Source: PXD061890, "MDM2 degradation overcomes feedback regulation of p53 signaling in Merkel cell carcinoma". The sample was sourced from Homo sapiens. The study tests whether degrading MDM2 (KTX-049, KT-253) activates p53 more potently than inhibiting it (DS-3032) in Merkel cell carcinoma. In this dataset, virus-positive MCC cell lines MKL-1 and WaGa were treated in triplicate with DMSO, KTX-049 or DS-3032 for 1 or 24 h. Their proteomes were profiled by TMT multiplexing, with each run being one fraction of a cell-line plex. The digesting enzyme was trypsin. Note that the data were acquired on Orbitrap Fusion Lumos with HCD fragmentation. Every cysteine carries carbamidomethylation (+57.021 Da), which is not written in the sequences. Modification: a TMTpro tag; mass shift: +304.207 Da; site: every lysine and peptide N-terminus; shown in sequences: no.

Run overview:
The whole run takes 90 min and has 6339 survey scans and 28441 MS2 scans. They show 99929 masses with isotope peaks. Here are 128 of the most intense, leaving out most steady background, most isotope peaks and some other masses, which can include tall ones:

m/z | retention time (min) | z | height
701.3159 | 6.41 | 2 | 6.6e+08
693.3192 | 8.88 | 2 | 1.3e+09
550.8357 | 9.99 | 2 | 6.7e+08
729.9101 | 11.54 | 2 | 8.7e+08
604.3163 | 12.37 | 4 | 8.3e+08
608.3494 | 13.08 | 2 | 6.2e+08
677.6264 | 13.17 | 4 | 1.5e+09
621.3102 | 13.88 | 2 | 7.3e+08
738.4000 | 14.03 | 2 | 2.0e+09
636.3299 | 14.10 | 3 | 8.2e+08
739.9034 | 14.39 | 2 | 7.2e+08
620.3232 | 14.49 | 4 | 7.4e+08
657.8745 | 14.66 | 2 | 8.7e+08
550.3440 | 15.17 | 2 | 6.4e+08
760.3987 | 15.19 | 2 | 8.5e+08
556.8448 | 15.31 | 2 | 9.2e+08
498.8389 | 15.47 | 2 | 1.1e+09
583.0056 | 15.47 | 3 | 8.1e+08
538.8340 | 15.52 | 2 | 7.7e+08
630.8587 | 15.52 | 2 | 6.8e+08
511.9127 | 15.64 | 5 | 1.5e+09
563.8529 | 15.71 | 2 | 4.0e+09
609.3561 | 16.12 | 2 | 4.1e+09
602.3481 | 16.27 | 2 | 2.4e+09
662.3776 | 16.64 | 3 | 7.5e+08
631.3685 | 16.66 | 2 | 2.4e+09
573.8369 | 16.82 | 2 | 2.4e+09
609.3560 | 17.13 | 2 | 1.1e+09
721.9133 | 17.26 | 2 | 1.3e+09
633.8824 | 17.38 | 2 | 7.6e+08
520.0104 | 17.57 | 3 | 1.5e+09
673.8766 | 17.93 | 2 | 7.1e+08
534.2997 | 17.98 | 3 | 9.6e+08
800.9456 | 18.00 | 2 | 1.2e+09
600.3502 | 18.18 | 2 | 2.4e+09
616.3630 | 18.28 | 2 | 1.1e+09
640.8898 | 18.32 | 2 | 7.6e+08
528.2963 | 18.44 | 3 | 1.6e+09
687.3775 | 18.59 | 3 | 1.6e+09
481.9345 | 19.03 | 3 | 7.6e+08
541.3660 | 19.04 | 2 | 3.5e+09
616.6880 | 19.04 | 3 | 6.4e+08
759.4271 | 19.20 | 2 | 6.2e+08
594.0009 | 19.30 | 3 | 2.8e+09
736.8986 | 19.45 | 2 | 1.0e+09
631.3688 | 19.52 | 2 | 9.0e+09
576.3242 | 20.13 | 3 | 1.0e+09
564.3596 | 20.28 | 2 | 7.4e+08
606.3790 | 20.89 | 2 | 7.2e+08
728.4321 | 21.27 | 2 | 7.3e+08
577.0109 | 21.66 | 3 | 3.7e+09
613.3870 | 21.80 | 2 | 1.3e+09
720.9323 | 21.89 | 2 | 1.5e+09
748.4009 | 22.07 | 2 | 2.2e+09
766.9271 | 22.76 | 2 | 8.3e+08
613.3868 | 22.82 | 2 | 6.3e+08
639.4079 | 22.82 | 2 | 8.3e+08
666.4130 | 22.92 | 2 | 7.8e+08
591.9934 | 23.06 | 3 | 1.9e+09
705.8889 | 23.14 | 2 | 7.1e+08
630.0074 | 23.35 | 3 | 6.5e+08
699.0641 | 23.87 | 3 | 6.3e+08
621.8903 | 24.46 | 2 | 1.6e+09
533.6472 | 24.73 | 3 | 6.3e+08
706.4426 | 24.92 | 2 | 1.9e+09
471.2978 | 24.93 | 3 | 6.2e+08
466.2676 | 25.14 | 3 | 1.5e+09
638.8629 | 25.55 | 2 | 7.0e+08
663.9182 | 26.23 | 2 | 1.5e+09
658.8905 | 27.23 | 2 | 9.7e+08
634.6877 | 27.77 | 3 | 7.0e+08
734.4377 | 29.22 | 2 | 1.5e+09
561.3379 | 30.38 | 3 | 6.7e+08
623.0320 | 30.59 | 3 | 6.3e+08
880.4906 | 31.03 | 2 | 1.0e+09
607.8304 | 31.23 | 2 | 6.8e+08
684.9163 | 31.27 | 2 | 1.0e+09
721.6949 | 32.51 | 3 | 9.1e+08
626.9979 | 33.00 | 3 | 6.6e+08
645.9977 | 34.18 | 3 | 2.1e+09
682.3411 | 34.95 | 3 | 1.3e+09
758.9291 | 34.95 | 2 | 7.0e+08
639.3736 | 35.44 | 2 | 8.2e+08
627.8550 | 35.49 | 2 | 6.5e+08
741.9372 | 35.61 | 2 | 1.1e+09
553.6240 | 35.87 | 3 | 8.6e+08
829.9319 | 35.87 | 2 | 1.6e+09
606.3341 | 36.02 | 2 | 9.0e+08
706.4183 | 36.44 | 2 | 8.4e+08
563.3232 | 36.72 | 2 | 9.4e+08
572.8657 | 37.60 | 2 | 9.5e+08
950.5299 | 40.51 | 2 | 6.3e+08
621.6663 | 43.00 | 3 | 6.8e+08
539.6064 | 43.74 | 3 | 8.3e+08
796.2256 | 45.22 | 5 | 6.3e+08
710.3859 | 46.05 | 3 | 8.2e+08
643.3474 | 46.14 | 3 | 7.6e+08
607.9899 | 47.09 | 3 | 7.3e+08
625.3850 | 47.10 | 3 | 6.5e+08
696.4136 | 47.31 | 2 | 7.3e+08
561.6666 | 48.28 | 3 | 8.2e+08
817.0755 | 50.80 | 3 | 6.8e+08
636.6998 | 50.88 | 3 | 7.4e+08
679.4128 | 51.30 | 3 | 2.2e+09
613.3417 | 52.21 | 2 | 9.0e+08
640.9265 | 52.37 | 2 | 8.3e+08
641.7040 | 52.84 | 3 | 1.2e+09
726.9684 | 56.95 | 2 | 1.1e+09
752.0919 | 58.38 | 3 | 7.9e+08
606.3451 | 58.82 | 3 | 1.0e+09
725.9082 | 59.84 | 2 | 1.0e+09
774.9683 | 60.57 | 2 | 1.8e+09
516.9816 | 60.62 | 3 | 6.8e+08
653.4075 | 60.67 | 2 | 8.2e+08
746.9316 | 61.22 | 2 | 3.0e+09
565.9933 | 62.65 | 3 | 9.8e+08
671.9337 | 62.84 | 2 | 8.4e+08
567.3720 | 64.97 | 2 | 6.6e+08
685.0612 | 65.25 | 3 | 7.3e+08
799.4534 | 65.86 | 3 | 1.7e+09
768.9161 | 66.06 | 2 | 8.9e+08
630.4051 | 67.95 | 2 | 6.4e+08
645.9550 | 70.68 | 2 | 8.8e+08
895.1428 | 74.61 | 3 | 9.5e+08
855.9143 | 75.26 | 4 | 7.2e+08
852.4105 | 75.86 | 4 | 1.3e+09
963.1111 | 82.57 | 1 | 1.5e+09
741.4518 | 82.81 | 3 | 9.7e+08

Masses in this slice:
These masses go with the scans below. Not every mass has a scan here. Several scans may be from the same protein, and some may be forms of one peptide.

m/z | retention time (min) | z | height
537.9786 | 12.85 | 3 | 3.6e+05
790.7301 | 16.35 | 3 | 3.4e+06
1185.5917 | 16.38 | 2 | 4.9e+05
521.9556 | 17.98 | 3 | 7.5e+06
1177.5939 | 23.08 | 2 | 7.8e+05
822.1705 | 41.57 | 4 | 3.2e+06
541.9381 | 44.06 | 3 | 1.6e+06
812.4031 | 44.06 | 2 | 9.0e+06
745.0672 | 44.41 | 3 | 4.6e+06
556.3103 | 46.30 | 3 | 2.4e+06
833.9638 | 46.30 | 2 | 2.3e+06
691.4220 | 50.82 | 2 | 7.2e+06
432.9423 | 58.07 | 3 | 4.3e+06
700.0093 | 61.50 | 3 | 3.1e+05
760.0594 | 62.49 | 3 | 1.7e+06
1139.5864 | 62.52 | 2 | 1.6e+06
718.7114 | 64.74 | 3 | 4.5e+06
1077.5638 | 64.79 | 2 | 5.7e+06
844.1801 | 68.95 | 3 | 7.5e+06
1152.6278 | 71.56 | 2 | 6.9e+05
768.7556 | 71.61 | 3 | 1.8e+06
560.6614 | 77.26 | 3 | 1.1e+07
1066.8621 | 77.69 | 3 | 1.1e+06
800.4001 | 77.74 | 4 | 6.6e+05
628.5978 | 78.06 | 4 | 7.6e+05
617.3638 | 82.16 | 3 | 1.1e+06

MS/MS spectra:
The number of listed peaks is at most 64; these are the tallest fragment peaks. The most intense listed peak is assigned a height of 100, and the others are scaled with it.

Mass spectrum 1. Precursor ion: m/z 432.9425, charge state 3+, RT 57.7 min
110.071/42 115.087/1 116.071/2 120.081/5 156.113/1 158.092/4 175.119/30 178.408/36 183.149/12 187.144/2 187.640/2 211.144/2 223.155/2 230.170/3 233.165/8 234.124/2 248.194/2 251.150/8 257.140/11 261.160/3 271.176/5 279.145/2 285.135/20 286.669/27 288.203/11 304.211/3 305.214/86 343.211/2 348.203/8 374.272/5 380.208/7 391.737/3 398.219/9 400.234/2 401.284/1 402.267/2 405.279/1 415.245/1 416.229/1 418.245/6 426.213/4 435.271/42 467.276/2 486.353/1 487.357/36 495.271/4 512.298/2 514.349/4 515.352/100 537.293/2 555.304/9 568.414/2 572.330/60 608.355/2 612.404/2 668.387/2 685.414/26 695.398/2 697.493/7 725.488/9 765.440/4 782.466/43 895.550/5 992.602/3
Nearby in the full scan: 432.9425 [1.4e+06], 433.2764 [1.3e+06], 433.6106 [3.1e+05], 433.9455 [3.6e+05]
Possible sequences: {"PLPLHFLR": 0.90}
What each peak is: 175.119: y1, 288.203: y2, 435.271: y3, 572.330: y4, 286.669: y4²⁺, 685.414: y5, 343.211: y5²⁺, 782.466: y6, 391.737: y6²⁺, 895.550: y7, 402.267: b1, 515.352: b2, 612.404: b3, 725.488: b4, 158.092: y1-NH3, 271.176: y2-NH3, 418.245: y3-NH3, 555.304: y4-NH3, 668.387: y5-NH3, 765.440: y6-NH3, 374.272: a1, 487.357: a2, 697.493: a4, 183.149: int(LP-CO), 211.144: int(LP), 223.155: int(LH-CO), 233.165: int(FL-CO), 251.150: int(LH), 257.140: int(HF-CO), 261.160: int(FL), 285.135: int(HF), 348.203: int(PLH), 398.219: int(LHF), 495.271: int(PLHF), 608.355: int(PLHFL), 110.071: Imm-H, 120.081: Imm-F, 305.214: tag ion

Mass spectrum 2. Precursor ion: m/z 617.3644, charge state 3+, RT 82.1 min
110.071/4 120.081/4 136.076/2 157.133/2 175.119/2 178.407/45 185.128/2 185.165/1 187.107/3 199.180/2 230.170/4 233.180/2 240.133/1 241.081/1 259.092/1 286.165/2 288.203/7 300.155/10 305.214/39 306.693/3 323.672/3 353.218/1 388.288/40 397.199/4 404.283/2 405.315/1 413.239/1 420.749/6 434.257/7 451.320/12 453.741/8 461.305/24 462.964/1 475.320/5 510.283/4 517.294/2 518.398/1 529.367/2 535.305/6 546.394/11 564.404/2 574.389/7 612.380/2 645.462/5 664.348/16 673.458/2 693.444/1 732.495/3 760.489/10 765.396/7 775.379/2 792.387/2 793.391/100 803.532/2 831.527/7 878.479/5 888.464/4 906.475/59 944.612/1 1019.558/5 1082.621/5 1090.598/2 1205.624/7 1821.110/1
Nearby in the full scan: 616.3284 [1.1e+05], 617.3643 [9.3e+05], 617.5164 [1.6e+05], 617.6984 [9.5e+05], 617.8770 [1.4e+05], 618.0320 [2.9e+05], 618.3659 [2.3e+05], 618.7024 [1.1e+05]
Possible sequences: no reliable match

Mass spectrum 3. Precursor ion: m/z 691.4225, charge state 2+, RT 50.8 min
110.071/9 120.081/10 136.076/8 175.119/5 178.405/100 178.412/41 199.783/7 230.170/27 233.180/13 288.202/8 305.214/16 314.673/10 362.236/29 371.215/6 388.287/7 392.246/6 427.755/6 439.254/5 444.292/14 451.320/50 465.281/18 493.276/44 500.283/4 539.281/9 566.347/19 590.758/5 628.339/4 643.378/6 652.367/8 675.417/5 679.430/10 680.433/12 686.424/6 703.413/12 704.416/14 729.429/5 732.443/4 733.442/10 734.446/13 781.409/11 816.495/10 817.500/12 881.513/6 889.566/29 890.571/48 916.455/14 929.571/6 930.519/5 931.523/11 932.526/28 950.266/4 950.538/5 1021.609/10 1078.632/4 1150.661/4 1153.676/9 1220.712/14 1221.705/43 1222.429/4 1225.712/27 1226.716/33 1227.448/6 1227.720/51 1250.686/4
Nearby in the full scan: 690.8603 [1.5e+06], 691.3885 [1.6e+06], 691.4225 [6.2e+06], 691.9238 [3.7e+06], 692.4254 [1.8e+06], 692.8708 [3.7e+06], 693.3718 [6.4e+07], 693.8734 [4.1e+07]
Possible sequences: {"GMPLLDK": 0.95}
What each peak is: 451.320: y1, 566.347: y2, 679.430: y3, 889.566: y5, 362.236: b1, 493.276: b2, 703.413: b4, 816.495: b5, 931.523: b6, 465.281: a2, 675.417: a4, 439.254: int(PLLD), 305.214: tag ion

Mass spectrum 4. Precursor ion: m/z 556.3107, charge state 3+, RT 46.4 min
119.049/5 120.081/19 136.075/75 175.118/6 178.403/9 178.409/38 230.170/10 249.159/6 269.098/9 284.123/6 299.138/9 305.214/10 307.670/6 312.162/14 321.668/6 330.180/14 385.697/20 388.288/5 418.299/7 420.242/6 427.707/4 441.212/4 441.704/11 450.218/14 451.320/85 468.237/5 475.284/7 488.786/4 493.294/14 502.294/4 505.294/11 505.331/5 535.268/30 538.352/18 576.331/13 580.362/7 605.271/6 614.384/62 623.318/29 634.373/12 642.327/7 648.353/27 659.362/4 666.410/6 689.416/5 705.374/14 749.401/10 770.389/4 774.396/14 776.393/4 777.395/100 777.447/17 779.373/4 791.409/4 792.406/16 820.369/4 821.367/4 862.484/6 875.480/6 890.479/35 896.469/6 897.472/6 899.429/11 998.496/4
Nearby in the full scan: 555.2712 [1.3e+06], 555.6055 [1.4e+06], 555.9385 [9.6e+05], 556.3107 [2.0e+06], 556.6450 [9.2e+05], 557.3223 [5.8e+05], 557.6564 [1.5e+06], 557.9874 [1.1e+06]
Possible sequences: {"DDLELYYK": 0.99}
What each peak is: 451.320: y1, 614.384: y2, 777.447: y3, 420.242: b1, 535.268: b2, 648.353: b3, 777.395: b4, 890.479: b5, 749.401: a4, 862.484: a5, 136.075: Imm-Y, 305.214: tag ion

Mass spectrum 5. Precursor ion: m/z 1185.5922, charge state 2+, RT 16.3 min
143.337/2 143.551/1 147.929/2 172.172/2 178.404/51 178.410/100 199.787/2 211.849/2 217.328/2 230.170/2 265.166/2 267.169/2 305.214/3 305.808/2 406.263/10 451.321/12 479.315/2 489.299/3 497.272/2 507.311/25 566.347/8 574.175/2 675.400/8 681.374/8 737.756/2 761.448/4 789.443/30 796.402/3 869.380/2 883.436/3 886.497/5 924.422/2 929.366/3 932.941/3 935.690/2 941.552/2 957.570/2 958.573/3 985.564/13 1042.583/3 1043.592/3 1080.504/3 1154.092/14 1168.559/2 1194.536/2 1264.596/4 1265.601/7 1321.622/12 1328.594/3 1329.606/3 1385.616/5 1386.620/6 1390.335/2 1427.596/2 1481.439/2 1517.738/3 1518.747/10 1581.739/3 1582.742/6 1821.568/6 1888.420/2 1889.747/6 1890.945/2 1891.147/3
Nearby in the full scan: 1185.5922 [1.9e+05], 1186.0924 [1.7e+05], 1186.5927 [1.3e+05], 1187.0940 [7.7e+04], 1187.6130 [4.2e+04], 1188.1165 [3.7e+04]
Possible sequences: {"TTPANPVGPSGGM[Oxidation]SDDDK": 0.99}
What each peak is: 451.321: y1, 566.347: y2, 681.374: y3, 796.402: y4, 883.436: y5, 1328.594: y10, 1385.616: y11, 1581.739: y13, 406.263: b1, 507.311: b2, 675.400: b4, 789.443: b5, 886.497: b6, 985.564: b7, 1042.583: b8, 1264.596: y10-CH4SO, 1321.622: y11-CH4SO, 1517.738: y13-CH4SO, 489.299: b2-H2O, 479.315: a2, 761.448: a5, 957.570: a7, 305.214: tag ion, 958.573: a7 iso1, 1043.592: b8 iso1, 1329.606: y10 iso1, 1386.620: y11 iso1

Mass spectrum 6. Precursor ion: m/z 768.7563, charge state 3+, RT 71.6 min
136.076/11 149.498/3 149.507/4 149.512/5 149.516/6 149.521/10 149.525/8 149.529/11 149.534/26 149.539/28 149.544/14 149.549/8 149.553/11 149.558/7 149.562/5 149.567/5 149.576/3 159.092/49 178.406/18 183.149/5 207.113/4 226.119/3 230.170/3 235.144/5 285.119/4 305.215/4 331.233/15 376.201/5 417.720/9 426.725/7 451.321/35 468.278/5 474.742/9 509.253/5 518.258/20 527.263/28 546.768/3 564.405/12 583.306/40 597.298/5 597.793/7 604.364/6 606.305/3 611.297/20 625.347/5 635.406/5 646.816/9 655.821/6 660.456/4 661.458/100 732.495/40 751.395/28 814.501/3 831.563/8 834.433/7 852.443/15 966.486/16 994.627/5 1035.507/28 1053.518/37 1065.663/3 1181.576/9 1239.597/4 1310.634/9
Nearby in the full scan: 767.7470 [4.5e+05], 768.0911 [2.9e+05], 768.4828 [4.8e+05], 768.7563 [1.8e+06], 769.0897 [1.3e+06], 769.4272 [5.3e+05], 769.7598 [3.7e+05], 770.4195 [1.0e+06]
Possible sequences: {"YDPATNSWAYVAPLK": 0.99}
What each peak is: 451.321: y1, 564.405: y2, 661.458: y3, 331.233: y3²⁺, 732.495: y4, 831.563: y5, 994.627: y6, 1065.663: y7, 468.278: b1, 583.306: b2, 751.395: b4, 852.443: b5, 966.486: b6, 1053.518: b7, 1239.597: b8, 1310.634: b9, 834.433: b5-H2O, 1035.507: b7-H2O, 136.076: Imm-Y, 159.092: Imm-W, 305.215: tag ion

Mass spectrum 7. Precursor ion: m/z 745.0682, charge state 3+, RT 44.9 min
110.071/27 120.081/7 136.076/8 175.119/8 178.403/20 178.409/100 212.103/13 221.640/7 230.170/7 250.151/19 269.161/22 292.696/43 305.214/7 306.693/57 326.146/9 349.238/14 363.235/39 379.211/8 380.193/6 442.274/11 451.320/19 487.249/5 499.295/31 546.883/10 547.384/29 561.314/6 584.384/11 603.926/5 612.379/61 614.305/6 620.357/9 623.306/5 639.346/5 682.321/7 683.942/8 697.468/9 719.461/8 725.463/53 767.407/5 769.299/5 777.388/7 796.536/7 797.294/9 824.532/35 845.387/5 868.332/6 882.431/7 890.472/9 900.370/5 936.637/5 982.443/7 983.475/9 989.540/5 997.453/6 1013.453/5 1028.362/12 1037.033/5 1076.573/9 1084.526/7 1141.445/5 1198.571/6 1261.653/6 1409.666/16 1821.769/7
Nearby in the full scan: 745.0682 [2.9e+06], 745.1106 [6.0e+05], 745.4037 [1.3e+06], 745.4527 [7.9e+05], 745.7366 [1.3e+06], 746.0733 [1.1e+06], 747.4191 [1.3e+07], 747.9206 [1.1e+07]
Possible sequences: {"HGLLVPNNTTDQELQHI": 0.99}
What each peak is: 269.161: y2, 639.346: y5, 767.407: y6, 882.431: y7, 983.475: y8, 1084.526: y9, 1198.571: y10, 1409.666: y12, 442.274: b1, 221.640: b1²⁺, 499.295: b2, 250.151: b2²⁺, 612.379: b3, 306.693: b3²⁺, 725.463: b4, 363.235: b4²⁺, 824.532: b5, 379.211: y3-H2O, 380.193: y3-NH3, 584.384: a3, 697.468: a4, 796.536: a5, 212.103: int(PN), 326.146: int(PNN), 110.071: Imm-H, 305.214: tag ion

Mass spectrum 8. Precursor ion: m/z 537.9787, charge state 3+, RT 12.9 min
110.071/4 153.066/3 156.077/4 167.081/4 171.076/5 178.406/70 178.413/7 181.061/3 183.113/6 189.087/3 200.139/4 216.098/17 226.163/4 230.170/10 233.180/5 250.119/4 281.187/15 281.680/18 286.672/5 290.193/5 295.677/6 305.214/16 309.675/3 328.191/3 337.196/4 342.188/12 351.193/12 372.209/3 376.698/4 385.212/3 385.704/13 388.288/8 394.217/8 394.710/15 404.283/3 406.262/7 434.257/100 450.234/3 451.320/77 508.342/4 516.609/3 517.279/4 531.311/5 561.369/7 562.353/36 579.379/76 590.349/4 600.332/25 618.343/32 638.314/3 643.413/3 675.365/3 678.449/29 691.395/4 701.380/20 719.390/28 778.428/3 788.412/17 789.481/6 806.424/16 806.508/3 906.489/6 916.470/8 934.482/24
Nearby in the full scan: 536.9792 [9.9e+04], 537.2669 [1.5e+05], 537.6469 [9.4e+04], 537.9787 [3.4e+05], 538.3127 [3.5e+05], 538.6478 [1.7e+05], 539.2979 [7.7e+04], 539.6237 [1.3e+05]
Possible sequences: {"EPSTSQVQK": 0.99}
What each peak is: 451.320: y1, 226.163: y1²⁺, 579.379: y2, 290.193: y2²⁺, 678.449: y3, 806.508: y4, 434.257: b1, 531.311: b2, 618.343: b3, 719.390: b4, 806.424: b5, 934.482: b6, 561.369: y2-H2O, 562.353: y2-NH3, 281.680: y2-NH3²⁺, 789.481: y4-NH3, 600.332: b3-H2O, 701.380: b4-H2O, 788.412: b5-H2O, 916.470: b6-H2O, 406.262: a1, 590.349: a3, 691.395: a4, 778.428: a5, 906.489: a6, 171.076: int(ST-H2O), 189.087: int(ST), 216.098: int(SQ), 305.214: tag ion

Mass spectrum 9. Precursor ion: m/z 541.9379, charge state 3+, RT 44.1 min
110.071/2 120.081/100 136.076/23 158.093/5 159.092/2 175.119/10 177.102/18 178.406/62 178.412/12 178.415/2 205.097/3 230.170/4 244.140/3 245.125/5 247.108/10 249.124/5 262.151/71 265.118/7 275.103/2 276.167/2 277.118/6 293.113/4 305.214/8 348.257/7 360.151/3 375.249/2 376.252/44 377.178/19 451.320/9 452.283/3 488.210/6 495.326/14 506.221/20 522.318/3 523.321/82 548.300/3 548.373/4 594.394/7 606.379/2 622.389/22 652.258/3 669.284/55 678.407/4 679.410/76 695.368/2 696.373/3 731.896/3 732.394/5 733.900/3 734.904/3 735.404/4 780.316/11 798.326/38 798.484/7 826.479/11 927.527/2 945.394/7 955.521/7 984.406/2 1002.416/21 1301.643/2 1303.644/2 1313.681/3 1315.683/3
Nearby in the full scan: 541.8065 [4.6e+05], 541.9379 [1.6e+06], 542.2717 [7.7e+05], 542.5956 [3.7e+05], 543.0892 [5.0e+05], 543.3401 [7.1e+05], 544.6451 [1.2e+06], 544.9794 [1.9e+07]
Possible sequences: {"AFVGFEYEDSR": 0.99}
What each peak is: 175.119: y1, 262.151: y2, 377.178: y3, 506.221: y4, 669.284: y5, 798.326: y6, 945.394: y7, 1002.416: y8, 376.252: b1, 523.321: b2, 622.389: b3, 679.410: b4, 826.479: b5, 955.521: b6, 158.093: y1-NH3, 244.140: y2-H2O, 245.125: y2-NH3, 360.151: y3-NH3, 488.210: y4-H2O, 652.258: y5-NH3, 780.316: y6-H2O, 984.406: y8-H2O, 348.257: a1, 495.326: a2, 594.394: a3, 798.484: a5, 927.527: a6, 177.102: int(GF-CO), 205.097: int(GF), 249.124: int(FE-CO), 265.118: int(EY-CO), 275.103: int(EY-H2O), 277.118: int(FE), 293.113: int(EY), 120.081: Imm-F, 136.076: Imm-Y, 305.214: tag ion

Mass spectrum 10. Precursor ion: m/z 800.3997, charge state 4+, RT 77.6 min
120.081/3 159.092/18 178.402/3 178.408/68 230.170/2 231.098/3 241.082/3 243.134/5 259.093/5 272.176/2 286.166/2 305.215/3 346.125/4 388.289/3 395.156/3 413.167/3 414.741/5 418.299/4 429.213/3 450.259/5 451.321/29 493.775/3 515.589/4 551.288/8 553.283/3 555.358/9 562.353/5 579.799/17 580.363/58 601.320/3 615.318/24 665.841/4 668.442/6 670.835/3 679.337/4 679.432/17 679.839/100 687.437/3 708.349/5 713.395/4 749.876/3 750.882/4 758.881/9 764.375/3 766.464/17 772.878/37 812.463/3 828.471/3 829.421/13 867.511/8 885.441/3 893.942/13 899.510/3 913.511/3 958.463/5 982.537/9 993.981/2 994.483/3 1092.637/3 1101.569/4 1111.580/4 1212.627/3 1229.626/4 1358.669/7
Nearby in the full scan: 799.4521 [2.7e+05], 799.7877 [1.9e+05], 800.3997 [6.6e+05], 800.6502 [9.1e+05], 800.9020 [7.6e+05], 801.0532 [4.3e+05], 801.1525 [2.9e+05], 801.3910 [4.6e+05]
Possible sequences: {"LHICASDGAEWLEEATEDTSVEK": 0.99}
What each peak is: 451.321: y1, 580.363: y2, 679.432: y3, 766.464: y4, 867.511: y5, 982.537: y6, 1111.580: y7, 1212.627: y8, 418.299: b1, 555.358: b2, 668.442: b3, 828.471: b4, 414.741: b4²⁺, 899.510: b5, 450.259: b5²⁺, 493.775: b6²⁺, 1101.569: b7, 551.288: b7²⁺, 579.799: b8²⁺, 1229.626: b9, 615.318: b9²⁺, 1358.669: b10, 679.839: b10²⁺, 772.878: b11²⁺, 829.421: b12²⁺, 893.942: b13²⁺, 958.463: b14²⁺, 993.981: b15²⁺, 562.353: y2-H2O, 670.835: b10-H2O²⁺, 231.098: int(TE), 241.082: int(EE-H2O), 243.134: int(LE), 259.093: int(EE), 346.125: int(TED), 429.213: int(EWL), 159.092: Imm-W, 305.215: tag ion, 994.483: b15²⁺ iso1

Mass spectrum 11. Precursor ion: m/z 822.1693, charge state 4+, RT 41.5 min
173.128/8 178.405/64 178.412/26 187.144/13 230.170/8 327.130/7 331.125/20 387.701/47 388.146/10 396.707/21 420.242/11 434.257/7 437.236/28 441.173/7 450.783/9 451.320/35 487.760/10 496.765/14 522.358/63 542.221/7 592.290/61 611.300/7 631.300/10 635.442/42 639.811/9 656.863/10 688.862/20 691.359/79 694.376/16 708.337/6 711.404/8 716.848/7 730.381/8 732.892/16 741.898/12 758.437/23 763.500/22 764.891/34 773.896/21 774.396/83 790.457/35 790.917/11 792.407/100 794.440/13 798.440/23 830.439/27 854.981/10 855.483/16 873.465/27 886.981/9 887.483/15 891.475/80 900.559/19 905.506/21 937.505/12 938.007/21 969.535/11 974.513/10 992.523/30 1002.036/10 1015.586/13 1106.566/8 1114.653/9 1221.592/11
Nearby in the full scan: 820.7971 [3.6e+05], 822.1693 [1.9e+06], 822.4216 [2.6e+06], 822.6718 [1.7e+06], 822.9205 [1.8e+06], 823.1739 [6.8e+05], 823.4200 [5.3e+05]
Possible sequences: unknown

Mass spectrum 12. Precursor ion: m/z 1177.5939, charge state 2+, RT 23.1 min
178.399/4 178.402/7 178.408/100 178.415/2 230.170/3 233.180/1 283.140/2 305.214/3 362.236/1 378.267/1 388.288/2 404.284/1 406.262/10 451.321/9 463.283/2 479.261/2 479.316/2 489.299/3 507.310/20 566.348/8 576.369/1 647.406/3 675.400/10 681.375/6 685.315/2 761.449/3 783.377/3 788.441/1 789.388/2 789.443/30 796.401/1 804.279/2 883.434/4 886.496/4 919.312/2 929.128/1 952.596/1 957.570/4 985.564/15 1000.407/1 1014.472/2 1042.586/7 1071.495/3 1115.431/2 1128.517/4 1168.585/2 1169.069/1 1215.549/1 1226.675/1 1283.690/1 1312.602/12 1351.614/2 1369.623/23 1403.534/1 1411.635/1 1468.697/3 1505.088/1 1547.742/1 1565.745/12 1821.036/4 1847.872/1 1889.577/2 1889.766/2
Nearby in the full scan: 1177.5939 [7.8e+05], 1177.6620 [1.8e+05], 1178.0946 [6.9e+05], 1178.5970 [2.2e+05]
Relative to scan 5, the neutral mass is about 16.00 Da lighter. Shared peaks include that scan's b6, b7, b8, y1, y2, y3, y4 and y5. Moved by the same mass: scan 5's y10 to 1312.602, y11 to 1369.623, y13 to 1565.745.
Possible sequences: {"TTPANPVGPSGGMSDDDK": 0.99}
What each peak is: 451.321: y1, 566.348: y2, 681.375: y3, 796.401: y4, 883.434: y5, 1014.472: y6, 1071.495: y7, 1128.517: y8, 1215.549: y9, 1312.602: y10, 1369.623: y11, 685.315: y11²⁺, 1468.697: y12, 1565.745: y13, 783.377: y13²⁺, 1847.872: y16, 406.262: b1, 507.310: b2, 675.400: b4, 789.443: b5, 886.496: b6, 985.564: b7, 1042.586: b8, 1226.675: b10, 1283.690: b11, 1351.614: y11-H2O, 1547.742: y13-H2O, 489.299: b2-H2O, 378.267: a1, 479.316: a2, 576.369: a3, 647.406: a4, 761.449: a5, 957.570: a7, 1168.585: precursor-H2O²⁺, 283.140: int(PAN), 479.261: int(PANPV), 305.214: tag ion

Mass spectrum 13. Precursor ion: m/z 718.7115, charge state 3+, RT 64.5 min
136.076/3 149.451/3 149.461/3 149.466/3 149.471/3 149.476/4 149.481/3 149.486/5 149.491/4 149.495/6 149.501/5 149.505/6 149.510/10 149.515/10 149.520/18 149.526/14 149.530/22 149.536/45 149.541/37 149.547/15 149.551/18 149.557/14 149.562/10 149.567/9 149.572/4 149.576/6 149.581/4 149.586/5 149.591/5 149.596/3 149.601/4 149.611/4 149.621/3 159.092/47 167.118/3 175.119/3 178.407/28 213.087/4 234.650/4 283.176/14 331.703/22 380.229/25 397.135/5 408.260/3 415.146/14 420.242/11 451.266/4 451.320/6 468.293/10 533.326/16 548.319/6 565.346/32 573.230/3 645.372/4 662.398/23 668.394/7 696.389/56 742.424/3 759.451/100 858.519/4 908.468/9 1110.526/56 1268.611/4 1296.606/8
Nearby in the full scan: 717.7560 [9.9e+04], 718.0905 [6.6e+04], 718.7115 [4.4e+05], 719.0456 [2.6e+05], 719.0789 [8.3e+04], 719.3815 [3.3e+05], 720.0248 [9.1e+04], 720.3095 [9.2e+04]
Possible sequences: {"DLYPDSDWVPPPPPVR": 0.99}
What each peak is: 175.119: y1, 468.293: y4, 234.650: y4²⁺, 565.346: y5, 283.176: y5²⁺, 662.398: y6, 331.703: y6²⁺, 759.451: y7, 380.229: y7²⁺, 858.519: y8, 420.242: b1, 533.326: b2, 696.389: b3, 908.468: b5, 1110.526: b7, 1296.606: b8, 451.266: y4-NH3, 548.319: y5-NH3, 645.372: y6-NH3, 742.424: y7-NH3, 668.394: a3, 1268.611: a8, 213.087: int(PD), 415.146: int(PDSD), 136.076: Imm-Y, 159.092: Imm-W

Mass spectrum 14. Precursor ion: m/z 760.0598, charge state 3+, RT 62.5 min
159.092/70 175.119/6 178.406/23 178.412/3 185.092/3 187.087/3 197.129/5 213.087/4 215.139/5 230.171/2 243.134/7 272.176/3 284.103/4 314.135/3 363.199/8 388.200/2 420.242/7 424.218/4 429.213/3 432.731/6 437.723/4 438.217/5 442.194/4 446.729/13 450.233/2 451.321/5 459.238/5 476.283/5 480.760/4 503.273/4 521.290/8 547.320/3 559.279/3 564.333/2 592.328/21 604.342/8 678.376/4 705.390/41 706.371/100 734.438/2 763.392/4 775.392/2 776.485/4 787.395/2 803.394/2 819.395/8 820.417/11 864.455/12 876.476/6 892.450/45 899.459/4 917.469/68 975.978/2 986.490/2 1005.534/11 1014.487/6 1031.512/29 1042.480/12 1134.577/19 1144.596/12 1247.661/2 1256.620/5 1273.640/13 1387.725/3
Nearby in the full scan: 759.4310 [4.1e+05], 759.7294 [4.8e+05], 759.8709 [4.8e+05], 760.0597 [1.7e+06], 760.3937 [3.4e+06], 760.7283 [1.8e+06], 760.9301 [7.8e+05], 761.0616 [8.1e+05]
Possible sequences: {"DTANWLEINPDTGAISTR": 0.99}
What each peak is: 175.119: y1, 363.199: y3, 476.283: y4, 547.320: y5, 604.342: y6, 705.390: y7, 820.417: y8, 917.469: y9, 459.238: y9²⁺, 1031.512: y10, 1144.596: y11, 1273.640: y12, 420.242: b1, 521.290: b2, 592.328: b3, 706.371: b4, 892.450: b5, 1005.534: b6, 1134.577: b7, 1247.661: b8, 803.394: y8-NH3, 899.459: y9-H2O, 450.233: y9-H2O²⁺, 1014.487: y10-NH3, 1256.620: y12-NH3, 564.333: a3, 678.376: a4, 864.455: a5, 185.092: int(PD-CO), 213.087: int(PD), 215.139: int(LE-CO), 243.134: int(LE), 314.135: int(PDT), 429.213: int(WLE), 442.194: int(PDTGA), 159.092: Imm-W

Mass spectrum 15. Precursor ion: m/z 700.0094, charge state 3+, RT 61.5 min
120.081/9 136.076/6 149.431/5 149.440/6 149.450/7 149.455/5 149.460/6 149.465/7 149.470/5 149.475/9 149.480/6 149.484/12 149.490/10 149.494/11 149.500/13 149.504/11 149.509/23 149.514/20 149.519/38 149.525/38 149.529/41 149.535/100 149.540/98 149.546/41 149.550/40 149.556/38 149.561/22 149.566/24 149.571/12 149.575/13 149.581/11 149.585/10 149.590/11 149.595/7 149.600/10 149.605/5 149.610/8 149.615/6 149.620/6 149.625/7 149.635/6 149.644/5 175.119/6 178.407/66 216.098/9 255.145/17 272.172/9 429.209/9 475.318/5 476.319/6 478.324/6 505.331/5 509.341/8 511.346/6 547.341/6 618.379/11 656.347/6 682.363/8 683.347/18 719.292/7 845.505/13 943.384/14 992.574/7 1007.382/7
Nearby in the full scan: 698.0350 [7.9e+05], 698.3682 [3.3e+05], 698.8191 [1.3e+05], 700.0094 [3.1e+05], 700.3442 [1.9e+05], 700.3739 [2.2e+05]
Possible sequences: {"IEALGGFVSHM[Oxidation]DCWR": 0.90}
What each peak is: 175.119: y1, 1007.382: y7, 547.341: b2, 618.379: b3, 845.505: b6, 992.574: b7, 719.292: y5-CH4SO, 943.384: y7-CH4SO, 120.081: Imm-F

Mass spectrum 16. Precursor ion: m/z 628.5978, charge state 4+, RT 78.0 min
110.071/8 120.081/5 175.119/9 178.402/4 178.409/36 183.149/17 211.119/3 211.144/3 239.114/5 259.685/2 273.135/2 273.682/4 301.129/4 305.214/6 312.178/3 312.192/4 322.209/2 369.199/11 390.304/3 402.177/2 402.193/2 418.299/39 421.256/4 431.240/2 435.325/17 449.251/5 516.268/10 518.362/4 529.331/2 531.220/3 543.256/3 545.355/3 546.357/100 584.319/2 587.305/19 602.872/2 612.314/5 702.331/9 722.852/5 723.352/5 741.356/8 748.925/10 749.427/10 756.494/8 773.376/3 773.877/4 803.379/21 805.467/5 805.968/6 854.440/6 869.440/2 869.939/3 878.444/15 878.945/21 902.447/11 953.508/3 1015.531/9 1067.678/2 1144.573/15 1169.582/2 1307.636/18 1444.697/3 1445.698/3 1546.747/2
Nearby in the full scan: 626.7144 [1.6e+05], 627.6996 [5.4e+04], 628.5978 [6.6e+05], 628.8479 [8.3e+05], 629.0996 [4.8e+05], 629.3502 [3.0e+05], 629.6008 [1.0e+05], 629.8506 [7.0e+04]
Possible sequences: {"LQPLPLTHYELVTDAFGHR": 0.99}
What each peak is: 175.119: y1, 312.178: y2, 369.199: y3, 516.268: y4, 587.305: y5, 702.331: y6, 803.379: y7, 402.193: y7²⁺, 902.447: y8, 1015.531: y9, 1144.573: y10, 1307.636: y11, 1444.697: y12, 722.852: y12²⁺, 773.376: y13²⁺, 878.444: y15²⁺, 418.299: b1, 546.357: b2, 756.494: b4, 1067.678: b7, 602.872: b8²⁺, 748.925: b10²⁺, 805.467: b11²⁺, 869.440: y15-H2O²⁺, 869.939: y15-NH3²⁺, 529.331: b2-NH3, 390.304: a1, 518.362: a2, 183.149: int(PL-CO), 211.119: int(TH-CO), 211.144: int(PL), 239.114: int(TH), 273.135: int(HY-CO), 301.129: int(HY), 312.192: int(PLT), 402.177: int(THY), 449.251: int(PLTH), 531.220: int(THYE), 543.256: int(HYEL), 612.314: int(PLTHY), 741.356: int(PLTHYE), 110.071: Imm-H, 120.081: Imm-F, 305.214: tag ion, 723.352: y12²⁺ iso1, 749.427: b10²⁺ iso1, 773.877: y13²⁺ iso1, 805.968: b11²⁺ iso1, 878.945: y15²⁺ iso1, 1445.698: y12 iso1

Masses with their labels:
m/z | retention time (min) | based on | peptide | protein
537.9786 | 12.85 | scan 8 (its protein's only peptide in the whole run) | EPSTSQVQK | ARHGAP19 (rests on one peptide)
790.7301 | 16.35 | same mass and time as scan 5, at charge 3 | TTPANPVGPSGGM[Oxidation]SDDDK | COG2
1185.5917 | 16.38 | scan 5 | TTPANPVGPSGGM[Oxidation]SDDDK | COG2
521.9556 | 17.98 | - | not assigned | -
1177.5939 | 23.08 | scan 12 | TTPANPVGPSGGMSDDDK | COG2
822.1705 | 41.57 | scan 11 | not assigned | -
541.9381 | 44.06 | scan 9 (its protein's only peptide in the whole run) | AFVGFEYEDSR | SMG8 (rests on one peptide)
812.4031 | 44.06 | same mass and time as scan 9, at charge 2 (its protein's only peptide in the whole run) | AFVGFEYEDSR | SMG8 (rests on one peptide)
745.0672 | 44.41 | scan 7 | HGLLVPNNTTDQELQHI | EIF6
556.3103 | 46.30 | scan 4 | DDLELYYK | COG2
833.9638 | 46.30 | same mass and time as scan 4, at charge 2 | DDLELYYK | COG2
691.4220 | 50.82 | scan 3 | GMPLLDK | COG2
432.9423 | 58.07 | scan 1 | PLPLHFLR | -
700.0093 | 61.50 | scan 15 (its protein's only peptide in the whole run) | IEALGGFVSHM[Oxidation]DCWR | PPM1F (rests on one peptide)
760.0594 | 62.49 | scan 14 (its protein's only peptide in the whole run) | DTANWLEINPDTGAISTR | CDH1 (rests on one peptide)
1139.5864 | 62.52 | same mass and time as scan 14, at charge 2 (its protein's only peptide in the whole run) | DTANWLEINPDTGAISTR | CDH1 (rests on one peptide)
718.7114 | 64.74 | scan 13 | DLYPDSDWVPPPPPVR | RBM15
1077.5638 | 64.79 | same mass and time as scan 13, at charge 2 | DLYPDSDWVPPPPPVR | RBM15
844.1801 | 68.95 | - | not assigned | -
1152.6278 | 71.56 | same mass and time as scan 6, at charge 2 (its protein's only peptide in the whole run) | YDPATNSWAYVAPLK | KLHL22 (rests on one peptide)
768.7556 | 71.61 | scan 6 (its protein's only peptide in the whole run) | YDPATNSWAYVAPLK | KLHL22 (rests on one peptide)
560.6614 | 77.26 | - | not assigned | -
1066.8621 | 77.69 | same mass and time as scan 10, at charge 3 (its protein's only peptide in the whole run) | LHICASDGAEWLEEATEDTSVEK | UBAC1 (rests on one peptide)
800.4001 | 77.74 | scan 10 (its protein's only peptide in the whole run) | LHICASDGAEWLEEATEDTSVEK | UBAC1 (rests on one peptide)
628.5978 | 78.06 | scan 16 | LQPLPLTHYELVTDAFGHR | RBM15
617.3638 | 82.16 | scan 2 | not assigned | -

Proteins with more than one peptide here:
- Scans 3, 4, 5 and 12: 3 peptides of Conserved oligomeric Golgi complex subunit 2 (COG2, Q14746). These scans cover residues 47-54, 189-195 and 673-690 of its 738 residues.
- Scans 13 and 16: 2 peptides of RNA-binding protein 15 (RBM15, Q96T37). These scans cover residues 538-556 and 579-594 of its 977 residues.